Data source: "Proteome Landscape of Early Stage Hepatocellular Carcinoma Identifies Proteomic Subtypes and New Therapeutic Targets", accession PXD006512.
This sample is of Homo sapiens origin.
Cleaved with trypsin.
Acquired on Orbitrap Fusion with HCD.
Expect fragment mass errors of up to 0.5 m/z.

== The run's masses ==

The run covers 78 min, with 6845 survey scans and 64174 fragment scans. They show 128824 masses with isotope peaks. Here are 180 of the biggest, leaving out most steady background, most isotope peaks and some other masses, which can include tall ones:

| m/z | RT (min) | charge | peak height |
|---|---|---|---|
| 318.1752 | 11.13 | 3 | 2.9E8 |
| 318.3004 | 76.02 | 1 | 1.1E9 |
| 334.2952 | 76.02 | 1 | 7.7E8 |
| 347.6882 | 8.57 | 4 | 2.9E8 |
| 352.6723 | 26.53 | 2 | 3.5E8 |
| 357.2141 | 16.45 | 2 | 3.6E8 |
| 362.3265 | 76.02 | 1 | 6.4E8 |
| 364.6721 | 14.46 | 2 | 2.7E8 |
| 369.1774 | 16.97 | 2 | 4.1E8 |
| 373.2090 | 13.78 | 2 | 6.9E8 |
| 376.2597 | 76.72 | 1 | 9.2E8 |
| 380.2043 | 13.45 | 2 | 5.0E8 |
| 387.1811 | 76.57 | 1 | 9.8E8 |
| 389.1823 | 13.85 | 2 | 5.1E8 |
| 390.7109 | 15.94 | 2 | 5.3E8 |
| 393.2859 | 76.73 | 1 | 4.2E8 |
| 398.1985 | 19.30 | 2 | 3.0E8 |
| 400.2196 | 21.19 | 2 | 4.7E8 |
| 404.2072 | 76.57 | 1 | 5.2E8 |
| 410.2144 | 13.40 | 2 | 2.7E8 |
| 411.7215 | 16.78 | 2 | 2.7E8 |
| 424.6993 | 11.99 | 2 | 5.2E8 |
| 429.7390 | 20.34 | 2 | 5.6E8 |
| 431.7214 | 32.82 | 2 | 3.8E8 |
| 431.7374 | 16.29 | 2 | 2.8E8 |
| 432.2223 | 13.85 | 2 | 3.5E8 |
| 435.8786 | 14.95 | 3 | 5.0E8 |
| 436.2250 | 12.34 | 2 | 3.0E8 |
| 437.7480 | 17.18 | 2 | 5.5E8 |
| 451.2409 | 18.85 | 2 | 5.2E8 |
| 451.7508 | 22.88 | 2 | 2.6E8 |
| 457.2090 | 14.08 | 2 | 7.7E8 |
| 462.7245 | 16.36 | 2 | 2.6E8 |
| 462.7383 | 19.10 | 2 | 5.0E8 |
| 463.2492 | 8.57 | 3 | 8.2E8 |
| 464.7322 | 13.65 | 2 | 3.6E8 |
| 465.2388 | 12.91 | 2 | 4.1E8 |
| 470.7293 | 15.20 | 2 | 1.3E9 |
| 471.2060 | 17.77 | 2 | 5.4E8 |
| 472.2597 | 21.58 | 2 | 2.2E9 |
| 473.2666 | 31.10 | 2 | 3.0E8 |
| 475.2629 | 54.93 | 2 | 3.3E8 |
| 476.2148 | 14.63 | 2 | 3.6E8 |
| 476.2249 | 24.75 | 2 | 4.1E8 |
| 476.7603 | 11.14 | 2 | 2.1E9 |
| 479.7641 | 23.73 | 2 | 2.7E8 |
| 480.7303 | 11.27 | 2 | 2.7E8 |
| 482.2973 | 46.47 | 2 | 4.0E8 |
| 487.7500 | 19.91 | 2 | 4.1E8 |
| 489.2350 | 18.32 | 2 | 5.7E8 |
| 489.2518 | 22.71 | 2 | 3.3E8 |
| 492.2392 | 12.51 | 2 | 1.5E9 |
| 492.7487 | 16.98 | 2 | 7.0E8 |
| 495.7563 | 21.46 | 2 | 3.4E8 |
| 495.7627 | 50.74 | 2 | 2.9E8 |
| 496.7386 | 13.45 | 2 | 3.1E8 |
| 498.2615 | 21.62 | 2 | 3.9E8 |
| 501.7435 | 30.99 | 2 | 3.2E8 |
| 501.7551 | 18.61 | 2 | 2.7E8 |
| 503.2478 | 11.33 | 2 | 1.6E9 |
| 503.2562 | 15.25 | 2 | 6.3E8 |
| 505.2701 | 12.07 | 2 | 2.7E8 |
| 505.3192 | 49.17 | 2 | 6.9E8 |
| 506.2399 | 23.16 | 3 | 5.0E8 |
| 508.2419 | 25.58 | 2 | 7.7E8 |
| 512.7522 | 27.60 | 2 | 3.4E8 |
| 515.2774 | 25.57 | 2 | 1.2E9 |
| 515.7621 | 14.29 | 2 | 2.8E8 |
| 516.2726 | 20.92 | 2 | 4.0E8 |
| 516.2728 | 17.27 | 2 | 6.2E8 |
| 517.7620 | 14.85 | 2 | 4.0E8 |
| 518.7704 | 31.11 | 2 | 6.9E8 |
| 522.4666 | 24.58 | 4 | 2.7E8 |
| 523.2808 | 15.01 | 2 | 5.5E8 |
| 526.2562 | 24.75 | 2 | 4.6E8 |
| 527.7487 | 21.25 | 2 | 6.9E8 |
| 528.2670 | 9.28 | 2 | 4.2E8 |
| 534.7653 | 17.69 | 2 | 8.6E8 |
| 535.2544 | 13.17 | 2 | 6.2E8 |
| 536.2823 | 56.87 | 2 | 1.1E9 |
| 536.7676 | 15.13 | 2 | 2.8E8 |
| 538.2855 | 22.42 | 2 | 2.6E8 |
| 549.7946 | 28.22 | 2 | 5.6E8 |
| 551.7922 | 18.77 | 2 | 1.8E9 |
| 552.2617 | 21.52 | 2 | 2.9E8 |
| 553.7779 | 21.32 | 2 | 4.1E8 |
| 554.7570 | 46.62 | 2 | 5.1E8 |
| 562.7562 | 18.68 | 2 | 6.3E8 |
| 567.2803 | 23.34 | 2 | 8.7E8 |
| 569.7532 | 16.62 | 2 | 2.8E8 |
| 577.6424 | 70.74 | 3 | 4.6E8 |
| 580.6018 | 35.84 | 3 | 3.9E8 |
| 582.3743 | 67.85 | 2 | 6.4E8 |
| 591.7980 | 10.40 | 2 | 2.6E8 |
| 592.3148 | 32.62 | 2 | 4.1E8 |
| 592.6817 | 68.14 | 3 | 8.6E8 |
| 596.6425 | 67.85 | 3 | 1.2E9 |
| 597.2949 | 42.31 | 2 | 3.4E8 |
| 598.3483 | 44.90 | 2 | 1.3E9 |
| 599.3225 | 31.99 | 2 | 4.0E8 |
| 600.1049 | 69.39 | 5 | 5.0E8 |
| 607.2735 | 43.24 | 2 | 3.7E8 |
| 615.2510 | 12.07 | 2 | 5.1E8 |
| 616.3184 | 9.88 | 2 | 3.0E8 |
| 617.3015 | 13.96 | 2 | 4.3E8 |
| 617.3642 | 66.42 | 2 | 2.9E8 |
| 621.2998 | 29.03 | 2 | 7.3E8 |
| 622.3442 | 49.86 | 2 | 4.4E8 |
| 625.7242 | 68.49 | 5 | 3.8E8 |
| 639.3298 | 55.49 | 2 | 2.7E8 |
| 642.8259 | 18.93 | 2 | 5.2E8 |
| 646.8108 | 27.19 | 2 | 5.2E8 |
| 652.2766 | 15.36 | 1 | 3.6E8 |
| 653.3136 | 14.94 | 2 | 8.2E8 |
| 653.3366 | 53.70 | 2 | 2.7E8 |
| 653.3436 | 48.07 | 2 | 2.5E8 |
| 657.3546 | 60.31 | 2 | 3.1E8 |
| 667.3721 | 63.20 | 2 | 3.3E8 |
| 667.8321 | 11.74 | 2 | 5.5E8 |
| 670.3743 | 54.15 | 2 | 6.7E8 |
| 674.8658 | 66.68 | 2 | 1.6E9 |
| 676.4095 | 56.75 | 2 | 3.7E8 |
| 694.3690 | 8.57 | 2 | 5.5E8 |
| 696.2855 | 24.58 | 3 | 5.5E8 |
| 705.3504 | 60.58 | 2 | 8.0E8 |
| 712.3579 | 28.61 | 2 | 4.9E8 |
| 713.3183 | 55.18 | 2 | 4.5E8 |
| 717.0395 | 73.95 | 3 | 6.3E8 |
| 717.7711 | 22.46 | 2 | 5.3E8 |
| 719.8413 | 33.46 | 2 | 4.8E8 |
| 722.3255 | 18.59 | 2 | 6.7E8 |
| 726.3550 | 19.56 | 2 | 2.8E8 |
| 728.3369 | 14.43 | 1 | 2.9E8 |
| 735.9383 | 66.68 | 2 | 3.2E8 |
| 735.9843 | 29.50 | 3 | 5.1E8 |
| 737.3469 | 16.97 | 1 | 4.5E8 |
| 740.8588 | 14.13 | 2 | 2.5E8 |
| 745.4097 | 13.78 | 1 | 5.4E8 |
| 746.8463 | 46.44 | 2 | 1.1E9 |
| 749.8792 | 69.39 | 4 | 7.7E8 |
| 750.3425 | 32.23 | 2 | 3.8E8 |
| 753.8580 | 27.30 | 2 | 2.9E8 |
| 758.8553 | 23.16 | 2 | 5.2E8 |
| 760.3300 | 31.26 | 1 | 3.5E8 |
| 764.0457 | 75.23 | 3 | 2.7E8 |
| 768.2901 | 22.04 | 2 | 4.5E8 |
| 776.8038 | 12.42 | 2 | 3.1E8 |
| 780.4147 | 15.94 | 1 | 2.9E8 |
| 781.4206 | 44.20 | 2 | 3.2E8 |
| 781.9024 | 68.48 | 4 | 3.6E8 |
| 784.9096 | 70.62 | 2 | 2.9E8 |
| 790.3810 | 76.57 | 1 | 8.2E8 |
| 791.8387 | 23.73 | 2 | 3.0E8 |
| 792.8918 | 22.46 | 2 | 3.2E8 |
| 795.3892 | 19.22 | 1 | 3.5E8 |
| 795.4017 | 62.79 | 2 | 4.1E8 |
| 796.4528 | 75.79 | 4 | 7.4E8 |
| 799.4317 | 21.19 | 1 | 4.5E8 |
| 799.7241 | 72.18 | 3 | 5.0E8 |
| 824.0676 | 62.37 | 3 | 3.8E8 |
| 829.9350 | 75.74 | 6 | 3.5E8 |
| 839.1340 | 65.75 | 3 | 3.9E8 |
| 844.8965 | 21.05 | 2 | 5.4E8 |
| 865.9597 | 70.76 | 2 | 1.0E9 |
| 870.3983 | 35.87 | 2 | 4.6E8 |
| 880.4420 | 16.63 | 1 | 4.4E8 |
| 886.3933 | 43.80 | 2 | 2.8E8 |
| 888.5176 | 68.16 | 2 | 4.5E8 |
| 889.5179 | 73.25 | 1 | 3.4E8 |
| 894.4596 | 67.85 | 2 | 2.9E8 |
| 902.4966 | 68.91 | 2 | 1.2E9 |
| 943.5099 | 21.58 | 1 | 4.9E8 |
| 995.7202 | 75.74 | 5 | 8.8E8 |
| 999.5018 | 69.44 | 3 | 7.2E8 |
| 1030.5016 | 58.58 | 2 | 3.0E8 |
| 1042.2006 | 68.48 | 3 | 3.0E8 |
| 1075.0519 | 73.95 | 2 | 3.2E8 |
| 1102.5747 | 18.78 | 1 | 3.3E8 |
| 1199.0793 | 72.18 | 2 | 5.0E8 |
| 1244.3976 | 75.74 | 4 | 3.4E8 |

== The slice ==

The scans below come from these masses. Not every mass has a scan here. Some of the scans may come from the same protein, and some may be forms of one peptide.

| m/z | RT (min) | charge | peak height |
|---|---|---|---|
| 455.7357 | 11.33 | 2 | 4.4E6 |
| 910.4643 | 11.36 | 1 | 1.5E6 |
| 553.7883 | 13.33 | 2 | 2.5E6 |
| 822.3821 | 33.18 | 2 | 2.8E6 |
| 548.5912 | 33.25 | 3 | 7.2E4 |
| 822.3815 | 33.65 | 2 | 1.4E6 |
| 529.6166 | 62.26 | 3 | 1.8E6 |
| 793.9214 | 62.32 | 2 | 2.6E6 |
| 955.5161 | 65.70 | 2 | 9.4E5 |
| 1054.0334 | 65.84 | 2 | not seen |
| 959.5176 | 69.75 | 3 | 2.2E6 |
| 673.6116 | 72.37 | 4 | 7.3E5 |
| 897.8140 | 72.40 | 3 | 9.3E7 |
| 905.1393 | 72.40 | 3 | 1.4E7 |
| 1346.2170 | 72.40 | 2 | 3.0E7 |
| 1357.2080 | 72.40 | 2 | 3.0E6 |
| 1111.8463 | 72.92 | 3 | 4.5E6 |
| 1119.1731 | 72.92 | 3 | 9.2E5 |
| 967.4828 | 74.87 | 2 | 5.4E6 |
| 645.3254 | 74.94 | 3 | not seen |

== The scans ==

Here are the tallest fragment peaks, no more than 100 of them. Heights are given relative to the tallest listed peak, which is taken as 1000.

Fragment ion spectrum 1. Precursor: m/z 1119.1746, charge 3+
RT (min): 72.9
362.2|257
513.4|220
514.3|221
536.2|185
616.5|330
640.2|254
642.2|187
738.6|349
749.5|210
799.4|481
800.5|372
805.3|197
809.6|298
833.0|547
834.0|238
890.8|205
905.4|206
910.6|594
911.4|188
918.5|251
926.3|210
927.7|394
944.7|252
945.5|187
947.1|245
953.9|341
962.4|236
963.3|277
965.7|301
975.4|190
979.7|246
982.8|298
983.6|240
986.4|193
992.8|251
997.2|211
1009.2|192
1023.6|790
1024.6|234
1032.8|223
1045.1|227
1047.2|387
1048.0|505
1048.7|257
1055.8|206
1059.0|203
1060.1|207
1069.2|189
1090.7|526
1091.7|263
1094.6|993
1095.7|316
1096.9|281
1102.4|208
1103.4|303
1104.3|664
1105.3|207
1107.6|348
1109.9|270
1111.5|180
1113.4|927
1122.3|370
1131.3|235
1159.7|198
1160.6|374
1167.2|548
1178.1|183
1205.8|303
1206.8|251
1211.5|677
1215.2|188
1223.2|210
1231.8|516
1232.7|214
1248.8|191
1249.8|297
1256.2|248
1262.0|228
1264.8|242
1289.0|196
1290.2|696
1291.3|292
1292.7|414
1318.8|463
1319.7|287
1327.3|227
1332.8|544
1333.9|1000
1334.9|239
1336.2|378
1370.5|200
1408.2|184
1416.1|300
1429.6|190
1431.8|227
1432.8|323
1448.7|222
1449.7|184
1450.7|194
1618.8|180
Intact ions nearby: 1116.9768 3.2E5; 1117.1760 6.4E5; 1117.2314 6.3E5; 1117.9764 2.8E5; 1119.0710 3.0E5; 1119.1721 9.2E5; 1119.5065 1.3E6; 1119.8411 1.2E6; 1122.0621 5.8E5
Best match: unknown

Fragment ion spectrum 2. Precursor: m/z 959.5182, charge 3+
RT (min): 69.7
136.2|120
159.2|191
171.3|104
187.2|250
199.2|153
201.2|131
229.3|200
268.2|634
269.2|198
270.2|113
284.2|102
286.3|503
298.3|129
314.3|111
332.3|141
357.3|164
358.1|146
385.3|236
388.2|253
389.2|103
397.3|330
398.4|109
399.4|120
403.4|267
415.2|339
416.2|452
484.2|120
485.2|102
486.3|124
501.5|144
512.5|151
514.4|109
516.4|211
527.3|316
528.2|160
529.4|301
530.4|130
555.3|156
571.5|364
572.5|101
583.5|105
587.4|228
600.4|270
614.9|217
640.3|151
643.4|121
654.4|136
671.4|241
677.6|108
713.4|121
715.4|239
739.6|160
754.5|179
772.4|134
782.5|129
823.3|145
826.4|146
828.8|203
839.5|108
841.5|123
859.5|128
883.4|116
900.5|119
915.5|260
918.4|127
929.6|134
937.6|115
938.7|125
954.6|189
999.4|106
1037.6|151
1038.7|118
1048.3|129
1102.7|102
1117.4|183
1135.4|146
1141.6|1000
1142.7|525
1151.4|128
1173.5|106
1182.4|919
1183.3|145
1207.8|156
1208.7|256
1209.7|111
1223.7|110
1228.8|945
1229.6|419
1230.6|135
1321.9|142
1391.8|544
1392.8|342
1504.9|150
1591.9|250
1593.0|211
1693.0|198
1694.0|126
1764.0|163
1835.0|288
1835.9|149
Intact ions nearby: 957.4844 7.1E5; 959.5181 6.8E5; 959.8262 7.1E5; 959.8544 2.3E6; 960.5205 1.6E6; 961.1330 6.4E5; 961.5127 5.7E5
Best match: VSVVEPGNFIAATSLYSPESIQAIAK[Carbamidomethyl]K, probability 70% / VSVVEPGNFIAATSLYSPESIQAIAKK[Carbamidomethyl], probability 5%
These differ only in where the modification sits.
Ions assigned (best match): {"imm. Y": 136.2, "a2+": 159.2, "b2+": 187.2, "b3-H2O+": 268.2, "b3+": 286.3, "y2-H2O+": 314.3, "y2+": 332.3, "a4+": 357.3, "b4+": 385.3, "y3+": 403.4, "y7++": 415.2, "a5+": 486.3, "b5+": 514.4, "y4+": 516.4, "y10++": 571.5, "y5+": 587.4, "y11++": 614.9, "b13++": 643.4, "y6+": 715.4, "b8+": 782.5, "b17-H2O++": 859.5, "y8+": 915.5, "y17++": 918.4, "b9+": 929.6, "y19++": 1048.3, "y10+": 1141.6, "y10+ 13C": 1142.7, "y22++": 1182.4, "y11+": 1228.8, "y11+ 13C": 1229.6, "y12+": 1391.8, "y12+ 13C": 1392.8, "y13+": 1504.9, "y14+": 1591.9, "y14+ 13C": 1593.0, "y15+": 1693.0, "y15+ 13C": 1694.0, "y16+": 1764.0, "y17+": 1835.0, "y17+ 13C": 1835.9}

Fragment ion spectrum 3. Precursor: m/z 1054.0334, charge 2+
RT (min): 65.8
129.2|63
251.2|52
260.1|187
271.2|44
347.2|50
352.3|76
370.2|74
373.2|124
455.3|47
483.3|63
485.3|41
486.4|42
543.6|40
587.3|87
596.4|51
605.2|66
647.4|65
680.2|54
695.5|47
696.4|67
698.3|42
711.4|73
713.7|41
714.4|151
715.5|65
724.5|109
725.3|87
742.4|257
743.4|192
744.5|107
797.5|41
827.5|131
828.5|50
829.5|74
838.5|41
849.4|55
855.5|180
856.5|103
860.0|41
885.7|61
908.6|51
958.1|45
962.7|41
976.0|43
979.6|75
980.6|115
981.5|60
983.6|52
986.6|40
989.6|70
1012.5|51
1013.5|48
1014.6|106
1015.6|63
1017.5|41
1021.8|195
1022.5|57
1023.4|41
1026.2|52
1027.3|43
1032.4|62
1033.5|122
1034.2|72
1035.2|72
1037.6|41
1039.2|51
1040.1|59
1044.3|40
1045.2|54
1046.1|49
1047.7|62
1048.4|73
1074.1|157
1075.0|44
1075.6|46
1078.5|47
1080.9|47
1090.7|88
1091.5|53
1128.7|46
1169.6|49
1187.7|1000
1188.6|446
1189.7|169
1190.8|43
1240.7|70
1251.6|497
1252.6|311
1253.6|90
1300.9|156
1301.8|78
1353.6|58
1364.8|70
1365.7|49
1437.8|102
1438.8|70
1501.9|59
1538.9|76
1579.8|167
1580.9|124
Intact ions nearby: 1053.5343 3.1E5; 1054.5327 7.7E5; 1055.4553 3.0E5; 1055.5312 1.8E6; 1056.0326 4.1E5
Best match: MQIMTHLPGAISDM[Oxidation]IYIR as its M+1 isotope, probability 90%
Ions assigned: {"b2+": 260.1, "y2-NH3+": 271.2, "b3+": 373.2, "b5-H2O+": 587.3, "b5+": 605.2, "y5+": 711.4, "a6+": 714.4, "b6-H2O+": 724.5, "b6+": 742.4, "a7+": 827.5, "b7-NH3+": 838.5, "b7+": 855.5, "b7+ 13C": 856.5, "y11+": 1251.6, "y11+ 13C": 1252.6, "y12+": 1364.8, "y12+ 13C": 1365.7, "y13+": 1501.9}

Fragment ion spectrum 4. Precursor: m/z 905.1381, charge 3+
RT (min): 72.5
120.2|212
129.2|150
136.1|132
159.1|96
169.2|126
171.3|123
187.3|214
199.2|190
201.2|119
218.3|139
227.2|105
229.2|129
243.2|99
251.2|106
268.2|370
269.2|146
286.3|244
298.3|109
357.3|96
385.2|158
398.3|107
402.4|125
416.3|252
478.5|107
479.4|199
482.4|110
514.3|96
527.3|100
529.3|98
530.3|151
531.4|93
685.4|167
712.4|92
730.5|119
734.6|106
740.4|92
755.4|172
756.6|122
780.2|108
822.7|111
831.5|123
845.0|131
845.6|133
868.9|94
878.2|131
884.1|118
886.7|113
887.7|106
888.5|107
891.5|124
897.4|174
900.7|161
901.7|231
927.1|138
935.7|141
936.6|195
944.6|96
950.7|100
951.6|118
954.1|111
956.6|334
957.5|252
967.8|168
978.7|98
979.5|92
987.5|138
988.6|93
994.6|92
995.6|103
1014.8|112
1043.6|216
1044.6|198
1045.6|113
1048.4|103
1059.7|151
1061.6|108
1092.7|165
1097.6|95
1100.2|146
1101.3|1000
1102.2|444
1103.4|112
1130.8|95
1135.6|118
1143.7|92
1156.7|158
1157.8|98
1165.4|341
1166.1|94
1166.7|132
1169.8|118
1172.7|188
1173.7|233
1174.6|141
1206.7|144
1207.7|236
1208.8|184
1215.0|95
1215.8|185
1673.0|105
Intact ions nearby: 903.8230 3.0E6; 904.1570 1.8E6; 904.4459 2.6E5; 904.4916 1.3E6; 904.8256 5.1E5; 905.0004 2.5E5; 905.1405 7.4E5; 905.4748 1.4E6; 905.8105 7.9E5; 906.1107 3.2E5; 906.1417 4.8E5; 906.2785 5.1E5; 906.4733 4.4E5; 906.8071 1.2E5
Best match: no reliable match

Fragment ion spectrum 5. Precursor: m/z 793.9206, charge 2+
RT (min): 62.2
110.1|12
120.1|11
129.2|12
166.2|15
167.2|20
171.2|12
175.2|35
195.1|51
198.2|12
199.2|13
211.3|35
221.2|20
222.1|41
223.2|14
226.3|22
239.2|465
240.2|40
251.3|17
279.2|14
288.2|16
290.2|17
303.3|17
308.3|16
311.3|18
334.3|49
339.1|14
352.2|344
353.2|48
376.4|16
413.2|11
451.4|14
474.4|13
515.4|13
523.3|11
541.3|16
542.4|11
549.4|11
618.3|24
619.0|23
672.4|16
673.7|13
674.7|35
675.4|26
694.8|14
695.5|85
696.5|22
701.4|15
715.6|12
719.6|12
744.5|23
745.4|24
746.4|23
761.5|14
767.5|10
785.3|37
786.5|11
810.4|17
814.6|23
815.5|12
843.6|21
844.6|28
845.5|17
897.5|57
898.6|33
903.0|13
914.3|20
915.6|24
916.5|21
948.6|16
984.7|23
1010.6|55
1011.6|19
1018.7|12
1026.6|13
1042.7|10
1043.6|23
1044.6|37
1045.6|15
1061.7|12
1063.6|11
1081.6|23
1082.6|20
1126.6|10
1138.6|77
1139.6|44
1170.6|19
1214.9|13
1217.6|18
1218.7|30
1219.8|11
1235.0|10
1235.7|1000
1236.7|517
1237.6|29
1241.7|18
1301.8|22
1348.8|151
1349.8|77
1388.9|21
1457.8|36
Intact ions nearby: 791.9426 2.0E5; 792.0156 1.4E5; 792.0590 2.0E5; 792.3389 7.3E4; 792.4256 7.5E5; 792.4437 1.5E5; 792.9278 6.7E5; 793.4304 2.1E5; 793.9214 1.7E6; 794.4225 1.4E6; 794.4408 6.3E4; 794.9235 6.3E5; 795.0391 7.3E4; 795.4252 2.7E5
Best match: THLPGAISDMIYIR, probability 99%
Ions assigned: {"y1+": 175.2, "a2+": 211.3, "b2-NH3+": 222.1, "b2+": 239.2, "b3-H2O+": 334.3, "b3+": 352.2, "b3+ 13C": 353.2, "y11++": 618.3, "y5+": 695.5, "y5+ 13C": 696.5, "y7+": 897.5, "y7+ 13C": 898.6, "y8+": 1010.6, "y8+ 13C": 1011.6, "y9+": 1081.6, "y10+": 1138.6, "y10+ 13C": 1139.6, "y11-NH3+": 1218.7, "y11-NH3+ 13C": 1219.8, "y11+": 1235.7, "y11+ 13C": 1236.7, "y12+": 1348.8, "y12+ 13C": 1349.8}

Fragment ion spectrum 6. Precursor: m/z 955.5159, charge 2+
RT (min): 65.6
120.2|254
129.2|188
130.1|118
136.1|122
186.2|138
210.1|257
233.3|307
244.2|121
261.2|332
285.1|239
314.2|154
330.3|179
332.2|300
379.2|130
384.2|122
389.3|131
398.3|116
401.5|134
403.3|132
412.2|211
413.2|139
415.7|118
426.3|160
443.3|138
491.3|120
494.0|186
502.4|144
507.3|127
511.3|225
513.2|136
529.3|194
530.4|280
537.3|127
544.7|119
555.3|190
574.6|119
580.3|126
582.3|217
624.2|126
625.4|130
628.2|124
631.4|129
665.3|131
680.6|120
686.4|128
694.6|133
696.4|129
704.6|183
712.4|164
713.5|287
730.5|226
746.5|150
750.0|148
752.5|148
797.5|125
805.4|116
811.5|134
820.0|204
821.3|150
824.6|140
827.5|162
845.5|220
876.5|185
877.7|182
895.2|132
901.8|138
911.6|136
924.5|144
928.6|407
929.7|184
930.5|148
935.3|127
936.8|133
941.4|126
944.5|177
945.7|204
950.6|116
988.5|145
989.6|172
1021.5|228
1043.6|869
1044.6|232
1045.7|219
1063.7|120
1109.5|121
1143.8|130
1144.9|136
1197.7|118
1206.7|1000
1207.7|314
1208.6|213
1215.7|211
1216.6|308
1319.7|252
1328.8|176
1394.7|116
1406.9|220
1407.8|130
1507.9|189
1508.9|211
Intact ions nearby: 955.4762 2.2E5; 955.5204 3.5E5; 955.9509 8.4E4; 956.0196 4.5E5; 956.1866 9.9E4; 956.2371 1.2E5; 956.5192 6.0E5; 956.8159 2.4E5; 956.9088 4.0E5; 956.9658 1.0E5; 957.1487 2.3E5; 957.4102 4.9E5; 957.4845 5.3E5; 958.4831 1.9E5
Best match: FIAATSLYSPESIQAIAK, probability 99%
Ions assigned: {"y1-H2O+": 129.2, "imm. Y": 136.1, "a2+": 233.3, "b2+": 261.2, "b3-H2O+ or y3-NH3+": 314.2, "b3+": 332.2, "b4+": 403.3, "y5+": 530.4, "b7-H2O+": 686.4, "y7-NH3+": 713.5, "y7+": 730.5, "y10+": 1043.6, "y10+ 13C": 1044.6, "y11+": 1206.7, "y11+ 13C": 1207.7, "y12+": 1319.7, "y13+": 1406.9, "y13+ 13C": 1407.8, "y14+": 1507.9, "b14+": 1508.9}

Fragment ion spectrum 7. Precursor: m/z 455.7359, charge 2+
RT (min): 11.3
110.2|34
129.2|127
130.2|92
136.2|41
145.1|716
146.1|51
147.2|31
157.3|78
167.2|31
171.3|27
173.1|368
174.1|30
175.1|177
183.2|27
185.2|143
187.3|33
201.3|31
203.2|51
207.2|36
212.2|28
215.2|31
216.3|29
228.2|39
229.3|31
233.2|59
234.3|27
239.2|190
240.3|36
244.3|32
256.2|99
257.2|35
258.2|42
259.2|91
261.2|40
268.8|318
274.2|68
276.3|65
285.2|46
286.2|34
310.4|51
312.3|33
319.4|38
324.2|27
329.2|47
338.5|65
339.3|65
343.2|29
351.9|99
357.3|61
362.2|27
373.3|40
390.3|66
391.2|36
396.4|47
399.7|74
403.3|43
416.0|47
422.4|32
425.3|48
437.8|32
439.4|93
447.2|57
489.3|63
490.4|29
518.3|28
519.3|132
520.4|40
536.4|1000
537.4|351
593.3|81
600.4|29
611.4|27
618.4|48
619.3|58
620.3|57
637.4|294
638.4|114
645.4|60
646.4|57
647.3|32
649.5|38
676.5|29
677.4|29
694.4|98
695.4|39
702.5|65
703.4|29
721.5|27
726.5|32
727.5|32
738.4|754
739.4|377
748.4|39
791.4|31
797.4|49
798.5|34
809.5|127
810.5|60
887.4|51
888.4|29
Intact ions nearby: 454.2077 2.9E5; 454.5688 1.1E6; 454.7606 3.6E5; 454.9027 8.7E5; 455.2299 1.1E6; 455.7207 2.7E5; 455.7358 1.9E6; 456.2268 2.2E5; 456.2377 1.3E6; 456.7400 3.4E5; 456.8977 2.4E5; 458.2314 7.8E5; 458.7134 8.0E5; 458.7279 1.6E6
Best match: TATTPYTR, probability 99%
Ions assigned: {"imm. Y": 136.2, "a2+": 145.1, "b2+": 173.1, "y1+": 175.1, "b3-H2O+": 256.2, "y2-H2O+": 258.2, "y2-NH3+": 259.2, "y4++": 268.8, "b3+": 274.2, "y2+": 276.3, "b4-H2O+": 357.3, "y3+": 439.4, "y4-H2O+": 518.3, "y4-NH3+": 519.3, "y4-NH3+ 13C": 520.4, "y4+": 536.4, "y4+ 13C": 537.4, "y5+": 637.4, "y5+ 13C": 638.4, "y6-NH3+": 721.5, "y6+": 738.4, "y6+ 13C": 739.4, "y7-H2O+": 791.4, "y7+": 809.5, "y7+ 13C": 810.5}

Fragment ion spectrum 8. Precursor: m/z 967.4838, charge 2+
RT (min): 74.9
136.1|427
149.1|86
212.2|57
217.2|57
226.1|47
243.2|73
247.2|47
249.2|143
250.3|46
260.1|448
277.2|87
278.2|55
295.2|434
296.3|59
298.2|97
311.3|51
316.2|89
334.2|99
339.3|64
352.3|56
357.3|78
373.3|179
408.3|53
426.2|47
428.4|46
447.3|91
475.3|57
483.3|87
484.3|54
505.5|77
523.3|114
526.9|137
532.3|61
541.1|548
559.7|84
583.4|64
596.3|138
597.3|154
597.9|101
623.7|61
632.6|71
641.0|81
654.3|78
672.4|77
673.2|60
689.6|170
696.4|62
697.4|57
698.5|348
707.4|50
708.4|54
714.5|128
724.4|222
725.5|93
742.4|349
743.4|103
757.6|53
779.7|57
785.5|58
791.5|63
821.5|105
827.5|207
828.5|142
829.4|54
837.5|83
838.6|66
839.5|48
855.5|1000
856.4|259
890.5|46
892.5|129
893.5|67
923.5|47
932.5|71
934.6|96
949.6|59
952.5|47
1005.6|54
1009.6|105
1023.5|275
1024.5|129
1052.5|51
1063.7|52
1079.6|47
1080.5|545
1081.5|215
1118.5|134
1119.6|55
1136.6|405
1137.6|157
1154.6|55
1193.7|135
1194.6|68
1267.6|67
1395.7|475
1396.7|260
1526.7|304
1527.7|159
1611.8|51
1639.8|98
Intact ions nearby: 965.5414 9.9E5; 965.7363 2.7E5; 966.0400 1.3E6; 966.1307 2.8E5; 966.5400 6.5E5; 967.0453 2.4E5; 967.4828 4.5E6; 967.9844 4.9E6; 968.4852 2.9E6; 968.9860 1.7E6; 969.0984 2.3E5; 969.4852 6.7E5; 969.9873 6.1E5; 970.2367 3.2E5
Best match: MQIMTHLPGAISDMIYI, probability 99%
Ions assigned: {"imm. Y": 136.1, "b2-NH3+": 243.2, "b2+": 260.1, "y2-H2O+": 277.2, "y2+": 295.2, "b3+": 373.3, "y3+": 408.3, "b10++": 541.1, "b11++": 597.3, "b12++": 641.0, "y5+": 654.3, "b13++": 698.5, "a6+": 714.5, "b6-H2O+": 724.4, "b6-H2O+ 13C": 725.5, "b6+": 742.4, "b6+ 13C": 743.4, "a7+": 827.5, "b7-H2O+": 837.5, "b7+": 855.5, "b7+ 13C": 856.4, "b8+": 952.5, "b9+": 1009.6, "y10+": 1079.6, "b10+": 1080.5, "b10+ 13C": 1081.5, "b11+": 1193.7, "b11+ 13C": 1194.6, "b13+": 1395.7, "b13+ 13C": 1396.7, "b14+": 1526.7, "b14+ 13C": 1527.7, "b15+": 1639.8}

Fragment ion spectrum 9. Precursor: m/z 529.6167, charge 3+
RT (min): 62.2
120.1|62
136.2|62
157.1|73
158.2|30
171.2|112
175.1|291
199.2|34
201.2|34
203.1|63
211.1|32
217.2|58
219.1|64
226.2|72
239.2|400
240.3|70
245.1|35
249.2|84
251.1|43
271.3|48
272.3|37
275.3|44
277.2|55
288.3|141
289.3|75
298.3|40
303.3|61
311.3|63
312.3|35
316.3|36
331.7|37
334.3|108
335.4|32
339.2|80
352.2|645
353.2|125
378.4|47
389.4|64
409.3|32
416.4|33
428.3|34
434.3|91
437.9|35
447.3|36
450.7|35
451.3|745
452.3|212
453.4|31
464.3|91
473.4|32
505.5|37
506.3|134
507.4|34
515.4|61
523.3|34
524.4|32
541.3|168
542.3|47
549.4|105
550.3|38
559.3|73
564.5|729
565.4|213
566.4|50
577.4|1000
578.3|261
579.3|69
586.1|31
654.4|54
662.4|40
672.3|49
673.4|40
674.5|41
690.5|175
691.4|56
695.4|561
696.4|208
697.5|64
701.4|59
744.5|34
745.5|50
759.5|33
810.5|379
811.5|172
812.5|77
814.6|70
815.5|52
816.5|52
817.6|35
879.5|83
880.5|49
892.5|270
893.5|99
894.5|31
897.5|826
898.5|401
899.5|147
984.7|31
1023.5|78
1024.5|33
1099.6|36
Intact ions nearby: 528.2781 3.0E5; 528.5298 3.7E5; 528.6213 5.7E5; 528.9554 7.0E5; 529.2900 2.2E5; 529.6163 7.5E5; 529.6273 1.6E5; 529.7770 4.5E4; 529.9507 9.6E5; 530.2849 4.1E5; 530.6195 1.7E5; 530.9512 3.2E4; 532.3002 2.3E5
The same neutral mass as scan 5, in a different charge state and at about the same time. Shared peaks include that scan's b2+, b3+, y1+, y5+ and y7+.
Best match: THLPGAISDMIYIR, probability 99%
Ions assigned: {"imm. Y": 136.2, "y1-H2O+": 157.1, "y1+": 175.1, "a2+": 211.1, "b2+": 239.2, "y2-NH3+": 271.3, "y2+": 288.3, "b3-H2O+": 334.3, "b3+": 352.2, "b3+ 13C": 353.2, "y3-NH3+": 434.3, "y3+": 451.3, "y3+ 13C": 452.3, "b5+": 506.3, "b5+ 13C": 507.4, "y9++": 541.3, "a6+": 549.4, "b6-H2O+": 559.3, "y4+": 564.5, "y4+ 13C": 565.4, "b6+": 577.4, "b6+ 13C": 578.3, "b7+": 690.5, "b7+ 13C": 691.4, "y5+": 695.4, "y5+ 13C": 696.4, "b8-H2O+": 759.5, "y6+": 810.5, "y6+ 13C": 811.5, "y7-H2O+": 879.5, "b9+": 892.5, "b9+ 13C": 893.5, "y7+": 897.5, "y7+ 13C": 898.5, "b10+": 1023.5, "b10+ 13C": 1024.5}

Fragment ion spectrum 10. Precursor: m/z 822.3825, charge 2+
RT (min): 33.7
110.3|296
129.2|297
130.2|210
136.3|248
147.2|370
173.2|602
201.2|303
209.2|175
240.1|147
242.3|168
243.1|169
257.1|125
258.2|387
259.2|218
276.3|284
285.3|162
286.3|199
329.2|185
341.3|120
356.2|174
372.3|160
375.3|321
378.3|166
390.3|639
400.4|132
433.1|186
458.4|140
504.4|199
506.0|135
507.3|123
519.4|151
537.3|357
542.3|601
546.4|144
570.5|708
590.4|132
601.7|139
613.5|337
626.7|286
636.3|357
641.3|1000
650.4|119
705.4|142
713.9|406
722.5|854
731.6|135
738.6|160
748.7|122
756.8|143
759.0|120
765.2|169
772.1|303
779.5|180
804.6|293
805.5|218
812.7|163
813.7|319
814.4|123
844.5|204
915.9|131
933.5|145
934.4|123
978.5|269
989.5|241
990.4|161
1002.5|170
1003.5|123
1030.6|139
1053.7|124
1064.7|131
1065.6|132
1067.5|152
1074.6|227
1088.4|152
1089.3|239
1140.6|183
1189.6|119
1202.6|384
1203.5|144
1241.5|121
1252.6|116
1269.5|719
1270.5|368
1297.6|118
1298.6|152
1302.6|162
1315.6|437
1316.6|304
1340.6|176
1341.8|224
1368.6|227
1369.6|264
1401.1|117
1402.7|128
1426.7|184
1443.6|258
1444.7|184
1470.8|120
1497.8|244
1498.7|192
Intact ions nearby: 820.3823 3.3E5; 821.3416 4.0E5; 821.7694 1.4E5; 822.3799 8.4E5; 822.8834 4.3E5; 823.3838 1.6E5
Best match: TVQLNVC[Carbamidomethyl]SSEEVEK + a sodium ion in place of a proton (+21.982 Da) (site open), probability 90%
Ions assigned: {"y1-H2O+": 129.2, "y1+": 147.2, "a2+": 173.2, "b2+": 201.2, "y2-H2O+": 258.2, "y2+": 276.3, "b3+": 329.2, "y3+": 375.3, "y4+": 504.4, "y12++": 722.5, "y13++": 772.1, "precursor-H2O++": 813.7, "y8+ or b9+": 989.5, "y9+": 1088.4, "b10+": 1140.6, "y10+": 1202.6, "y10+ 13C": 1203.5, "b11-NH3+": 1252.6, "b11+": 1269.5, "b11+ 13C": 1270.5, "y11-NH3+": 1298.6, "y11+": 1315.6, "y11+ 13C": 1316.6, "a12+": 1340.6, "b12+": 1368.6, "y12-NH3+": 1426.7, "y12+": 1443.6, "y12+ 13C": 1444.7, "b13+": 1497.8, "b13+ 13C": 1498.7}

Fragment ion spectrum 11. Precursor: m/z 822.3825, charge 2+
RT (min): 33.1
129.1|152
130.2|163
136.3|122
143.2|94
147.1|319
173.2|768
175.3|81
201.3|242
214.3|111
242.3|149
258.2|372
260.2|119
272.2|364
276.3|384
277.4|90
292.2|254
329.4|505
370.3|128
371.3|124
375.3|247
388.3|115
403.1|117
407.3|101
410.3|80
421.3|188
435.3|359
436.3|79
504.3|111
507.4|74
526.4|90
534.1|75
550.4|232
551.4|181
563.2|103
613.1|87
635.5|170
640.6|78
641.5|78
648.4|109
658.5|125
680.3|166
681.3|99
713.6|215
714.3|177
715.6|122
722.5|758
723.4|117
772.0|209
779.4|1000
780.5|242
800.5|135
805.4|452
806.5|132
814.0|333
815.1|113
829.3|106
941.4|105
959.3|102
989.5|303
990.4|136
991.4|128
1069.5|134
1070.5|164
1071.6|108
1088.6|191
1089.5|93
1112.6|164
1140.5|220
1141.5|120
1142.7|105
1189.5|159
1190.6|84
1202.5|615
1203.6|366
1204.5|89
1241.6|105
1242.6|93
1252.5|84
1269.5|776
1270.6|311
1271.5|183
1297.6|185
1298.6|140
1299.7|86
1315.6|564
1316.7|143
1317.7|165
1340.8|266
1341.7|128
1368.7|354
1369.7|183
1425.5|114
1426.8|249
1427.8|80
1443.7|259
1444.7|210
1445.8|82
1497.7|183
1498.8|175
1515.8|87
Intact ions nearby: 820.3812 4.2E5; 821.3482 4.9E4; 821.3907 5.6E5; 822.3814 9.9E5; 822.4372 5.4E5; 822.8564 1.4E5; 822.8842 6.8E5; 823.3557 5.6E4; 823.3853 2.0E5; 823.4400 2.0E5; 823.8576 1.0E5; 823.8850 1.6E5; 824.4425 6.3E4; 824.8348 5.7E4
The same precursor as scan 10. The peaks in common include scan 10's y3+, y4+, y9+, y10+, y11+, y12+, y12++ and y13++.
Best match: TVQLNVC[Carbamidomethyl]SSEEVEK plus a sodium ion in place of a proton (+21.982 Da), site not determined, probability 90%
Ions assigned: {"y1-H2O+": 129.1, "y1-NH3+": 130.2, "y1+": 147.1, "a2+": 173.2, "b2+": 201.3, "y2-H2O+": 258.2, "y2+": 276.3, "b3+": 329.4, "y3+": 375.3, "y4+": 504.3, "y11++": 658.5, "y12++": 722.5, "y13++": 772.0, "y7+": 829.3, "y8+": 989.5, "y8+ 13C": 990.4, "y9+": 1088.6, "y9+ 13C": 1089.5, "a10+": 1112.6, "b10+": 1140.5, "b10+ 13C": 1141.5, "y10+": 1202.5, "y10+ 13C": 1203.6, "b11-NH3+": 1252.5, "b11+": 1269.5, "b11+ 13C": 1270.6, "y11+": 1315.6, "y11+ 13C": 1316.7, "b12+": 1368.7, "b12+ 13C": 1369.7, "y12+": 1443.7, "y12+ 13C": 1444.7, "b13+": 1497.7, "b13+ 13C": 1498.8}

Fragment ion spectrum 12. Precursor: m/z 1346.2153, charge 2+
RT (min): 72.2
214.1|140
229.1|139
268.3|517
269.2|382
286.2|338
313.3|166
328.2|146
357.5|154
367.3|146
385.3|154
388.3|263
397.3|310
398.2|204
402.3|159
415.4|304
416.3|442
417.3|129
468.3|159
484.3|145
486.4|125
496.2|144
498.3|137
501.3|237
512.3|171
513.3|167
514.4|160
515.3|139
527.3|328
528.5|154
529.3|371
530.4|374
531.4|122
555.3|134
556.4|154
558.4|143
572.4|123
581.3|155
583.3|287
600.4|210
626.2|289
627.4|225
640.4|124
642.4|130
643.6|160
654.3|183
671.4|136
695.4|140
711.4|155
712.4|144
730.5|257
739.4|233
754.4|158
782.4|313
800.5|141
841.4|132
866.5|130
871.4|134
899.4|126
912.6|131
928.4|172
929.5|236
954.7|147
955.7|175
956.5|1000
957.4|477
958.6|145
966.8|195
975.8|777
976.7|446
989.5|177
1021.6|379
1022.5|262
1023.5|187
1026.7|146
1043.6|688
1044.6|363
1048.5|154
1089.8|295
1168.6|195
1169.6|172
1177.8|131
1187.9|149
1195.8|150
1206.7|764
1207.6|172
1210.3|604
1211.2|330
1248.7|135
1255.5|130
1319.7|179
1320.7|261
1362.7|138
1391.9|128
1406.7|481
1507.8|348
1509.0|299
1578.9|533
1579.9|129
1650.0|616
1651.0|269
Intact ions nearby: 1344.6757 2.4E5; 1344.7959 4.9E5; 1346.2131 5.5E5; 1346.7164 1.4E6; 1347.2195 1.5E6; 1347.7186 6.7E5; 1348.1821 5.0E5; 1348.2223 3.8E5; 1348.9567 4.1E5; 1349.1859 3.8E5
Compared with scan 6, the neutral mass is about 781.40 Da heavier. Recurring here: scan 6's y5+, y7+, y10+, y11+, y12+, y13+ and y14+.
Best match: VSVVEPGNFIAATSLYSPESIQAIAK, probability 99%
Ions assigned: {"b3-H2O+": 268.3, "b3+": 286.2, "b4-H2O+": 367.3, "b4+": 385.3, "y4+": 402.3, "a5+": 486.4, "b5-H2O+": 496.2, "y5-H2O+": 512.3, "y5+": 530.4, "y5+ 13C": 531.4, "a6+": 583.3, "a7+": 640.4, "y7+": 730.5, "a8+ or y14++": 754.4, "b8+": 782.4, "b9+": 929.5, "y18++": 955.7, "y9+": 956.5, "y9+ 13C": 957.4, "y10+": 1043.6, "y10+ 13C": 1044.6, "y21++": 1089.8, "y11+": 1206.7, "y11+ 13C": 1207.6, "y12+": 1319.7, "y13+": 1406.7, "y14+": 1507.8, "y14+ 13C": 1509.0, "y15+": 1578.9, "y15+ 13C": 1579.9, "y16+": 1650.0, "y16+ 13C": 1651.0}

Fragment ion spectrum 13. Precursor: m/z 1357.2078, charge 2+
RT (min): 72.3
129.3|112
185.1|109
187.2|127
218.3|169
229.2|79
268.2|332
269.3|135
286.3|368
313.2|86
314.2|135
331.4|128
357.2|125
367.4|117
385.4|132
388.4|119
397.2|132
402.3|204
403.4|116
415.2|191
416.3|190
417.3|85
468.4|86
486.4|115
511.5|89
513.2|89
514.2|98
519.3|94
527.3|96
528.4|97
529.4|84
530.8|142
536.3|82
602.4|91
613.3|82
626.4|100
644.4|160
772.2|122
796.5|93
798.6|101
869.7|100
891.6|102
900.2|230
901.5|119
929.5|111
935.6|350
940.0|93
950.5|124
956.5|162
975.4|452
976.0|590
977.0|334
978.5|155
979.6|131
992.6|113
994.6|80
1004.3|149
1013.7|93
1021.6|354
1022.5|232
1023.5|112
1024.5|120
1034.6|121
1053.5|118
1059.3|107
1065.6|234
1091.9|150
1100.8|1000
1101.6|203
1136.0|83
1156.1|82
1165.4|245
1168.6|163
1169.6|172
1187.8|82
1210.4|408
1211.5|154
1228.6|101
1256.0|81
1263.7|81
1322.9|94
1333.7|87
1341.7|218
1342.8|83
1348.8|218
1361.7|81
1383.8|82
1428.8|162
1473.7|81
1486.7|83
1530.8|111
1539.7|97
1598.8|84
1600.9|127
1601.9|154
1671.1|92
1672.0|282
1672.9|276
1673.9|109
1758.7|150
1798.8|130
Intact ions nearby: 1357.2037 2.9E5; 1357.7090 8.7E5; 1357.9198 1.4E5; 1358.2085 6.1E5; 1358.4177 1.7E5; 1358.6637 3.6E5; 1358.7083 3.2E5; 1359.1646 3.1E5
Compared with scan 12, the neutral mass is about 21.98 Da heavier. Shared peaks include scan 12's b3+, b4+, b9+ and y4+. Shifted by that mass: that scan's y9+ to 978.5, y10+ to 1065.6, y11+ to 1228.6, y12+ to 1341.7, y13+ to 1428.8.
Best match: VSVVEPGNFIAATSLYSPESIQAIAK with a sodium ion in place of a proton (+21.982 Da); the site is not settled, probability 90%
Ions assigned: {"b2+": 187.2, "y2+": 218.3, "b3-H2O+": 268.2, "b3+": 286.3, "y3-H2O+": 313.2, "y3-NH3+": 314.2, "y3+": 331.4, "b4+": 385.4, "y4+": 402.3, "a5+": 486.4, "b5+": 514.2, "y6-NH3+": 626.4, "a9+": 901.5, "b9+": 929.5, "y9+": 978.5, "b10-H2O+": 1024.5, "y10+": 1065.6, "y21++": 1100.8, "y22++": 1165.4, "y11+": 1228.6, "y12+": 1341.7, "y12+ 13C": 1342.8, "y13+": 1428.8, "y15+": 1600.9, "y15+ 13C": 1601.9, "y16+": 1672.0, "y16+ 13C": 1672.9}

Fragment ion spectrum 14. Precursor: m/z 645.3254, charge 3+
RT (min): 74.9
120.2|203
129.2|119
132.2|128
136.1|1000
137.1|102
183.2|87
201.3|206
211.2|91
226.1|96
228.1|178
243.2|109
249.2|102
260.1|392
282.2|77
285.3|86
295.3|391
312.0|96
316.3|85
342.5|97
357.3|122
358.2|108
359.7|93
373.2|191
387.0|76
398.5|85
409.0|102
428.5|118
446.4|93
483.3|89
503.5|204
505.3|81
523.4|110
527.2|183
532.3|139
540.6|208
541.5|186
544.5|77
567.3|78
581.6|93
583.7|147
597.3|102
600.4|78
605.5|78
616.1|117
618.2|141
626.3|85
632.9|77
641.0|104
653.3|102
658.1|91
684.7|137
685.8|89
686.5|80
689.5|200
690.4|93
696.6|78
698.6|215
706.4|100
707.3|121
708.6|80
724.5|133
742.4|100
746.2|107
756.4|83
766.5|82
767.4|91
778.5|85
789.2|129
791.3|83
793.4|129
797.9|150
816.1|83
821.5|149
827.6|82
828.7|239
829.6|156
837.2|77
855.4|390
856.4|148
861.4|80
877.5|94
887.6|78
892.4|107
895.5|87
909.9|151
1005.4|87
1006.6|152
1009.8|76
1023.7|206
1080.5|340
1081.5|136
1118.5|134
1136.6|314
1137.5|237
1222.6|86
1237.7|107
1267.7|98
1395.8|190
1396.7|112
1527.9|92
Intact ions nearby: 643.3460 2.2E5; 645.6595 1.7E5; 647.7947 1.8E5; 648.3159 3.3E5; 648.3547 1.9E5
Same neutral mass as scan 8, in a different charge state and at about the same time. Recurring here: that scan's b7+, b9+, b10+, b11++, b12++, b13+, b13++ and y2+.
Best match: MQIMTHLPGAISDMIYI, probability 99%
Ions assigned: {"y1+": 132.2, "imm. Y": 136.1, "b2-NH3+": 243.2, "b2+": 260.1, "y2+": 295.3, "b3+": 373.2, "b7++": 428.5, "b9++": 505.3, "b11++": 597.3, "b5+": 605.5, "b12++": 641.0, "b13++": 698.6, "b6+": 742.4, "b7+": 855.4, "b7+ 13C": 856.4, "b9+": 1009.8, "b10+": 1080.5, "b10+ 13C": 1081.5, "b13+": 1395.8, "b13+ 13C": 1396.7}

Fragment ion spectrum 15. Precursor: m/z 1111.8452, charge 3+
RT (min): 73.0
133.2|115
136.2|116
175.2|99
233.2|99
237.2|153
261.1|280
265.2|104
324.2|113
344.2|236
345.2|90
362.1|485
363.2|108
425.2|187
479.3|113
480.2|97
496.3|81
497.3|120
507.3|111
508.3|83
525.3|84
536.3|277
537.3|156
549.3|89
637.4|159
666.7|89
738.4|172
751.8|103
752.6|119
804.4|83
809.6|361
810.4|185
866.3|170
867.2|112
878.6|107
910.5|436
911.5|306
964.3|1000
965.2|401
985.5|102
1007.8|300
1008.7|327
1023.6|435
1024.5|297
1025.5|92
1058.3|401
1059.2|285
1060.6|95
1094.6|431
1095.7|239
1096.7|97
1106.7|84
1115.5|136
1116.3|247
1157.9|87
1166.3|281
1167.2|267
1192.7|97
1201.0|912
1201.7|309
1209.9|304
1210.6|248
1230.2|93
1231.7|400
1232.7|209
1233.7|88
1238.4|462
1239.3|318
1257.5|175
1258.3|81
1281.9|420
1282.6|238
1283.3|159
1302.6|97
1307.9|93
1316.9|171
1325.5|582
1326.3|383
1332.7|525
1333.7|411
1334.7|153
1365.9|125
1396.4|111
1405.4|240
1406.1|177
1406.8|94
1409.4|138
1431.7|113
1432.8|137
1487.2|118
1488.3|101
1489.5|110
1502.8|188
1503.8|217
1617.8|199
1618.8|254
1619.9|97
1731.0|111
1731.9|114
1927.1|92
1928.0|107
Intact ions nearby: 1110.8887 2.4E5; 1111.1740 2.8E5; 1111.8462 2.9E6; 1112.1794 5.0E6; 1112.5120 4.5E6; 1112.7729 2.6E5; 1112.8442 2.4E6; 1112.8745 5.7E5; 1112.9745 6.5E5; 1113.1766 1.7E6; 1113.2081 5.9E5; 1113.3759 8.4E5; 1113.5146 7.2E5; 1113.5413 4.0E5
Against scan 7, this peptide measures about 2423.06 Da heavier. Shared peaks include scan 7's y1+, y4+, y5+ and y6+.
Best match: METYC[Carbamidomethyl]SSGSTDTSPVIDAVTHALTATTPYTR, probability 99%
Ions assigned: {"imm. Y": 136.2, "y1+": 175.2, "b2+": 261.1, "b3-H2O+": 344.2, "b3+": 362.1, "b3+ 13C": 363.2, "b4-H2O+": 507.3, "b4+": 525.3, "y4+": 536.3, "y5+": 637.4, "y6+": 738.4, "y15++ or y7+": 809.6, "y8+": 910.5, "y8+ 13C": 911.5, "y18++": 964.3, "y19++": 1007.8, "y9+": 1023.6, "y9+ 13C": 1024.5, "y20++": 1058.3, "y10+": 1094.6, "y10+ 13C": 1095.7, "y21++": 1115.5, "y22++": 1166.3, "y23++": 1209.9, "y11+": 1231.7, "y11+ 13C": 1232.7, "y24++": 1238.4, "y25++": 1281.9, "y26++": 1325.5, "y12+": 1332.7, "y12+ 13C": 1333.7, "y27-H2O++": 1396.4, "y27++": 1405.4, "y13+": 1431.7, "y28++": 1487.2, "y14+": 1502.8, "y14+ 13C": 1503.8, "y15+": 1617.8, "y16+": 1731.0, "y16+ 13C": 1731.9, "y18+": 1927.1, "y18+ 13C": 1928.0}

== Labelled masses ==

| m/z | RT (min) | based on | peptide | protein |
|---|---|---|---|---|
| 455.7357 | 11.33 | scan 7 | TATTPYTR | BDH1 |
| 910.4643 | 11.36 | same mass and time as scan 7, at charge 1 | TATTPYTR | BDH1 |
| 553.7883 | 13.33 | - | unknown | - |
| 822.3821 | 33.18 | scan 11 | TVQLNVC[Carbamidomethyl]SSEEVEK, carrying a sodium ion in place of a proton (+21.982 Da) at an undetermined site | BDH1 |
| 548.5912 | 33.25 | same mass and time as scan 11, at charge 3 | TVQLNVC[Carbamidomethyl]SSEEVEK, carrying a sodium ion in place of a proton (+21.982 Da) at an undetermined site | BDH1 |
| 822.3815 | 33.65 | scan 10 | TVQLNVC[Carbamidomethyl]SSEEVEK + a sodium ion in place of a proton (+21.982 Da) (site open) | BDH1 |
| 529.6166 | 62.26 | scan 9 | THLPGAISDMIYIR | BDH1 |
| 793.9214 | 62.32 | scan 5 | THLPGAISDMIYIR | BDH1 |
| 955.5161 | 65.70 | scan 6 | FIAATSLYSPESIQAIAK | BDH1 |
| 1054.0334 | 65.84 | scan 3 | MQIMTHLPGAISDM[Oxidation]IYIR as its M+1 isotope | BDH1 |
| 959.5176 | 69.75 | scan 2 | VSVVEPGNFIAATSLYSPESIQAIAK[Carbamidomethyl]K (uncertain) | BDH1, if the peptide is right |
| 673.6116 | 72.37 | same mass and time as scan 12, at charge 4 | VSVVEPGNFIAATSLYSPESIQAIAK | BDH1 |
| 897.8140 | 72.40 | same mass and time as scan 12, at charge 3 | VSVVEPGNFIAATSLYSPESIQAIAK | BDH1 |
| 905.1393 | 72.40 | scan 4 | unknown | - |
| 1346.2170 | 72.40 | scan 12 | VSVVEPGNFIAATSLYSPESIQAIAK | BDH1 |
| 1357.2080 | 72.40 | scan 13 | VSVVEPGNFIAATSLYSPESIQAIAK with a sodium ion in place of a proton (+21.982 Da); the site is not settled | BDH1 |
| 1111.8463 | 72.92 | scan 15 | METYC[Carbamidomethyl]SSGSTDTSPVIDAVTHALTATTPYTR | BDH1 |
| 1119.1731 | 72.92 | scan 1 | unknown | - |
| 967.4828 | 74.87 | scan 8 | MQIMTHLPGAISDMIYI | BDH1 |
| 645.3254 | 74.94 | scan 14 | MQIMTHLPGAISDMIYI | BDH1 |

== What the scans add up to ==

- Scans 3, 5, 6, 7, 8, 9, 10, 11, 12, 13, 14 and 15: 8 peptides of D-beta-hydroxybutyrate dehydrogenase, mitochondrial (BDH1, Q02338). These scans cover residues 109-122, 233-258, 284-314 and 326-343 of its 343 residues. Scan 2 may belong here too.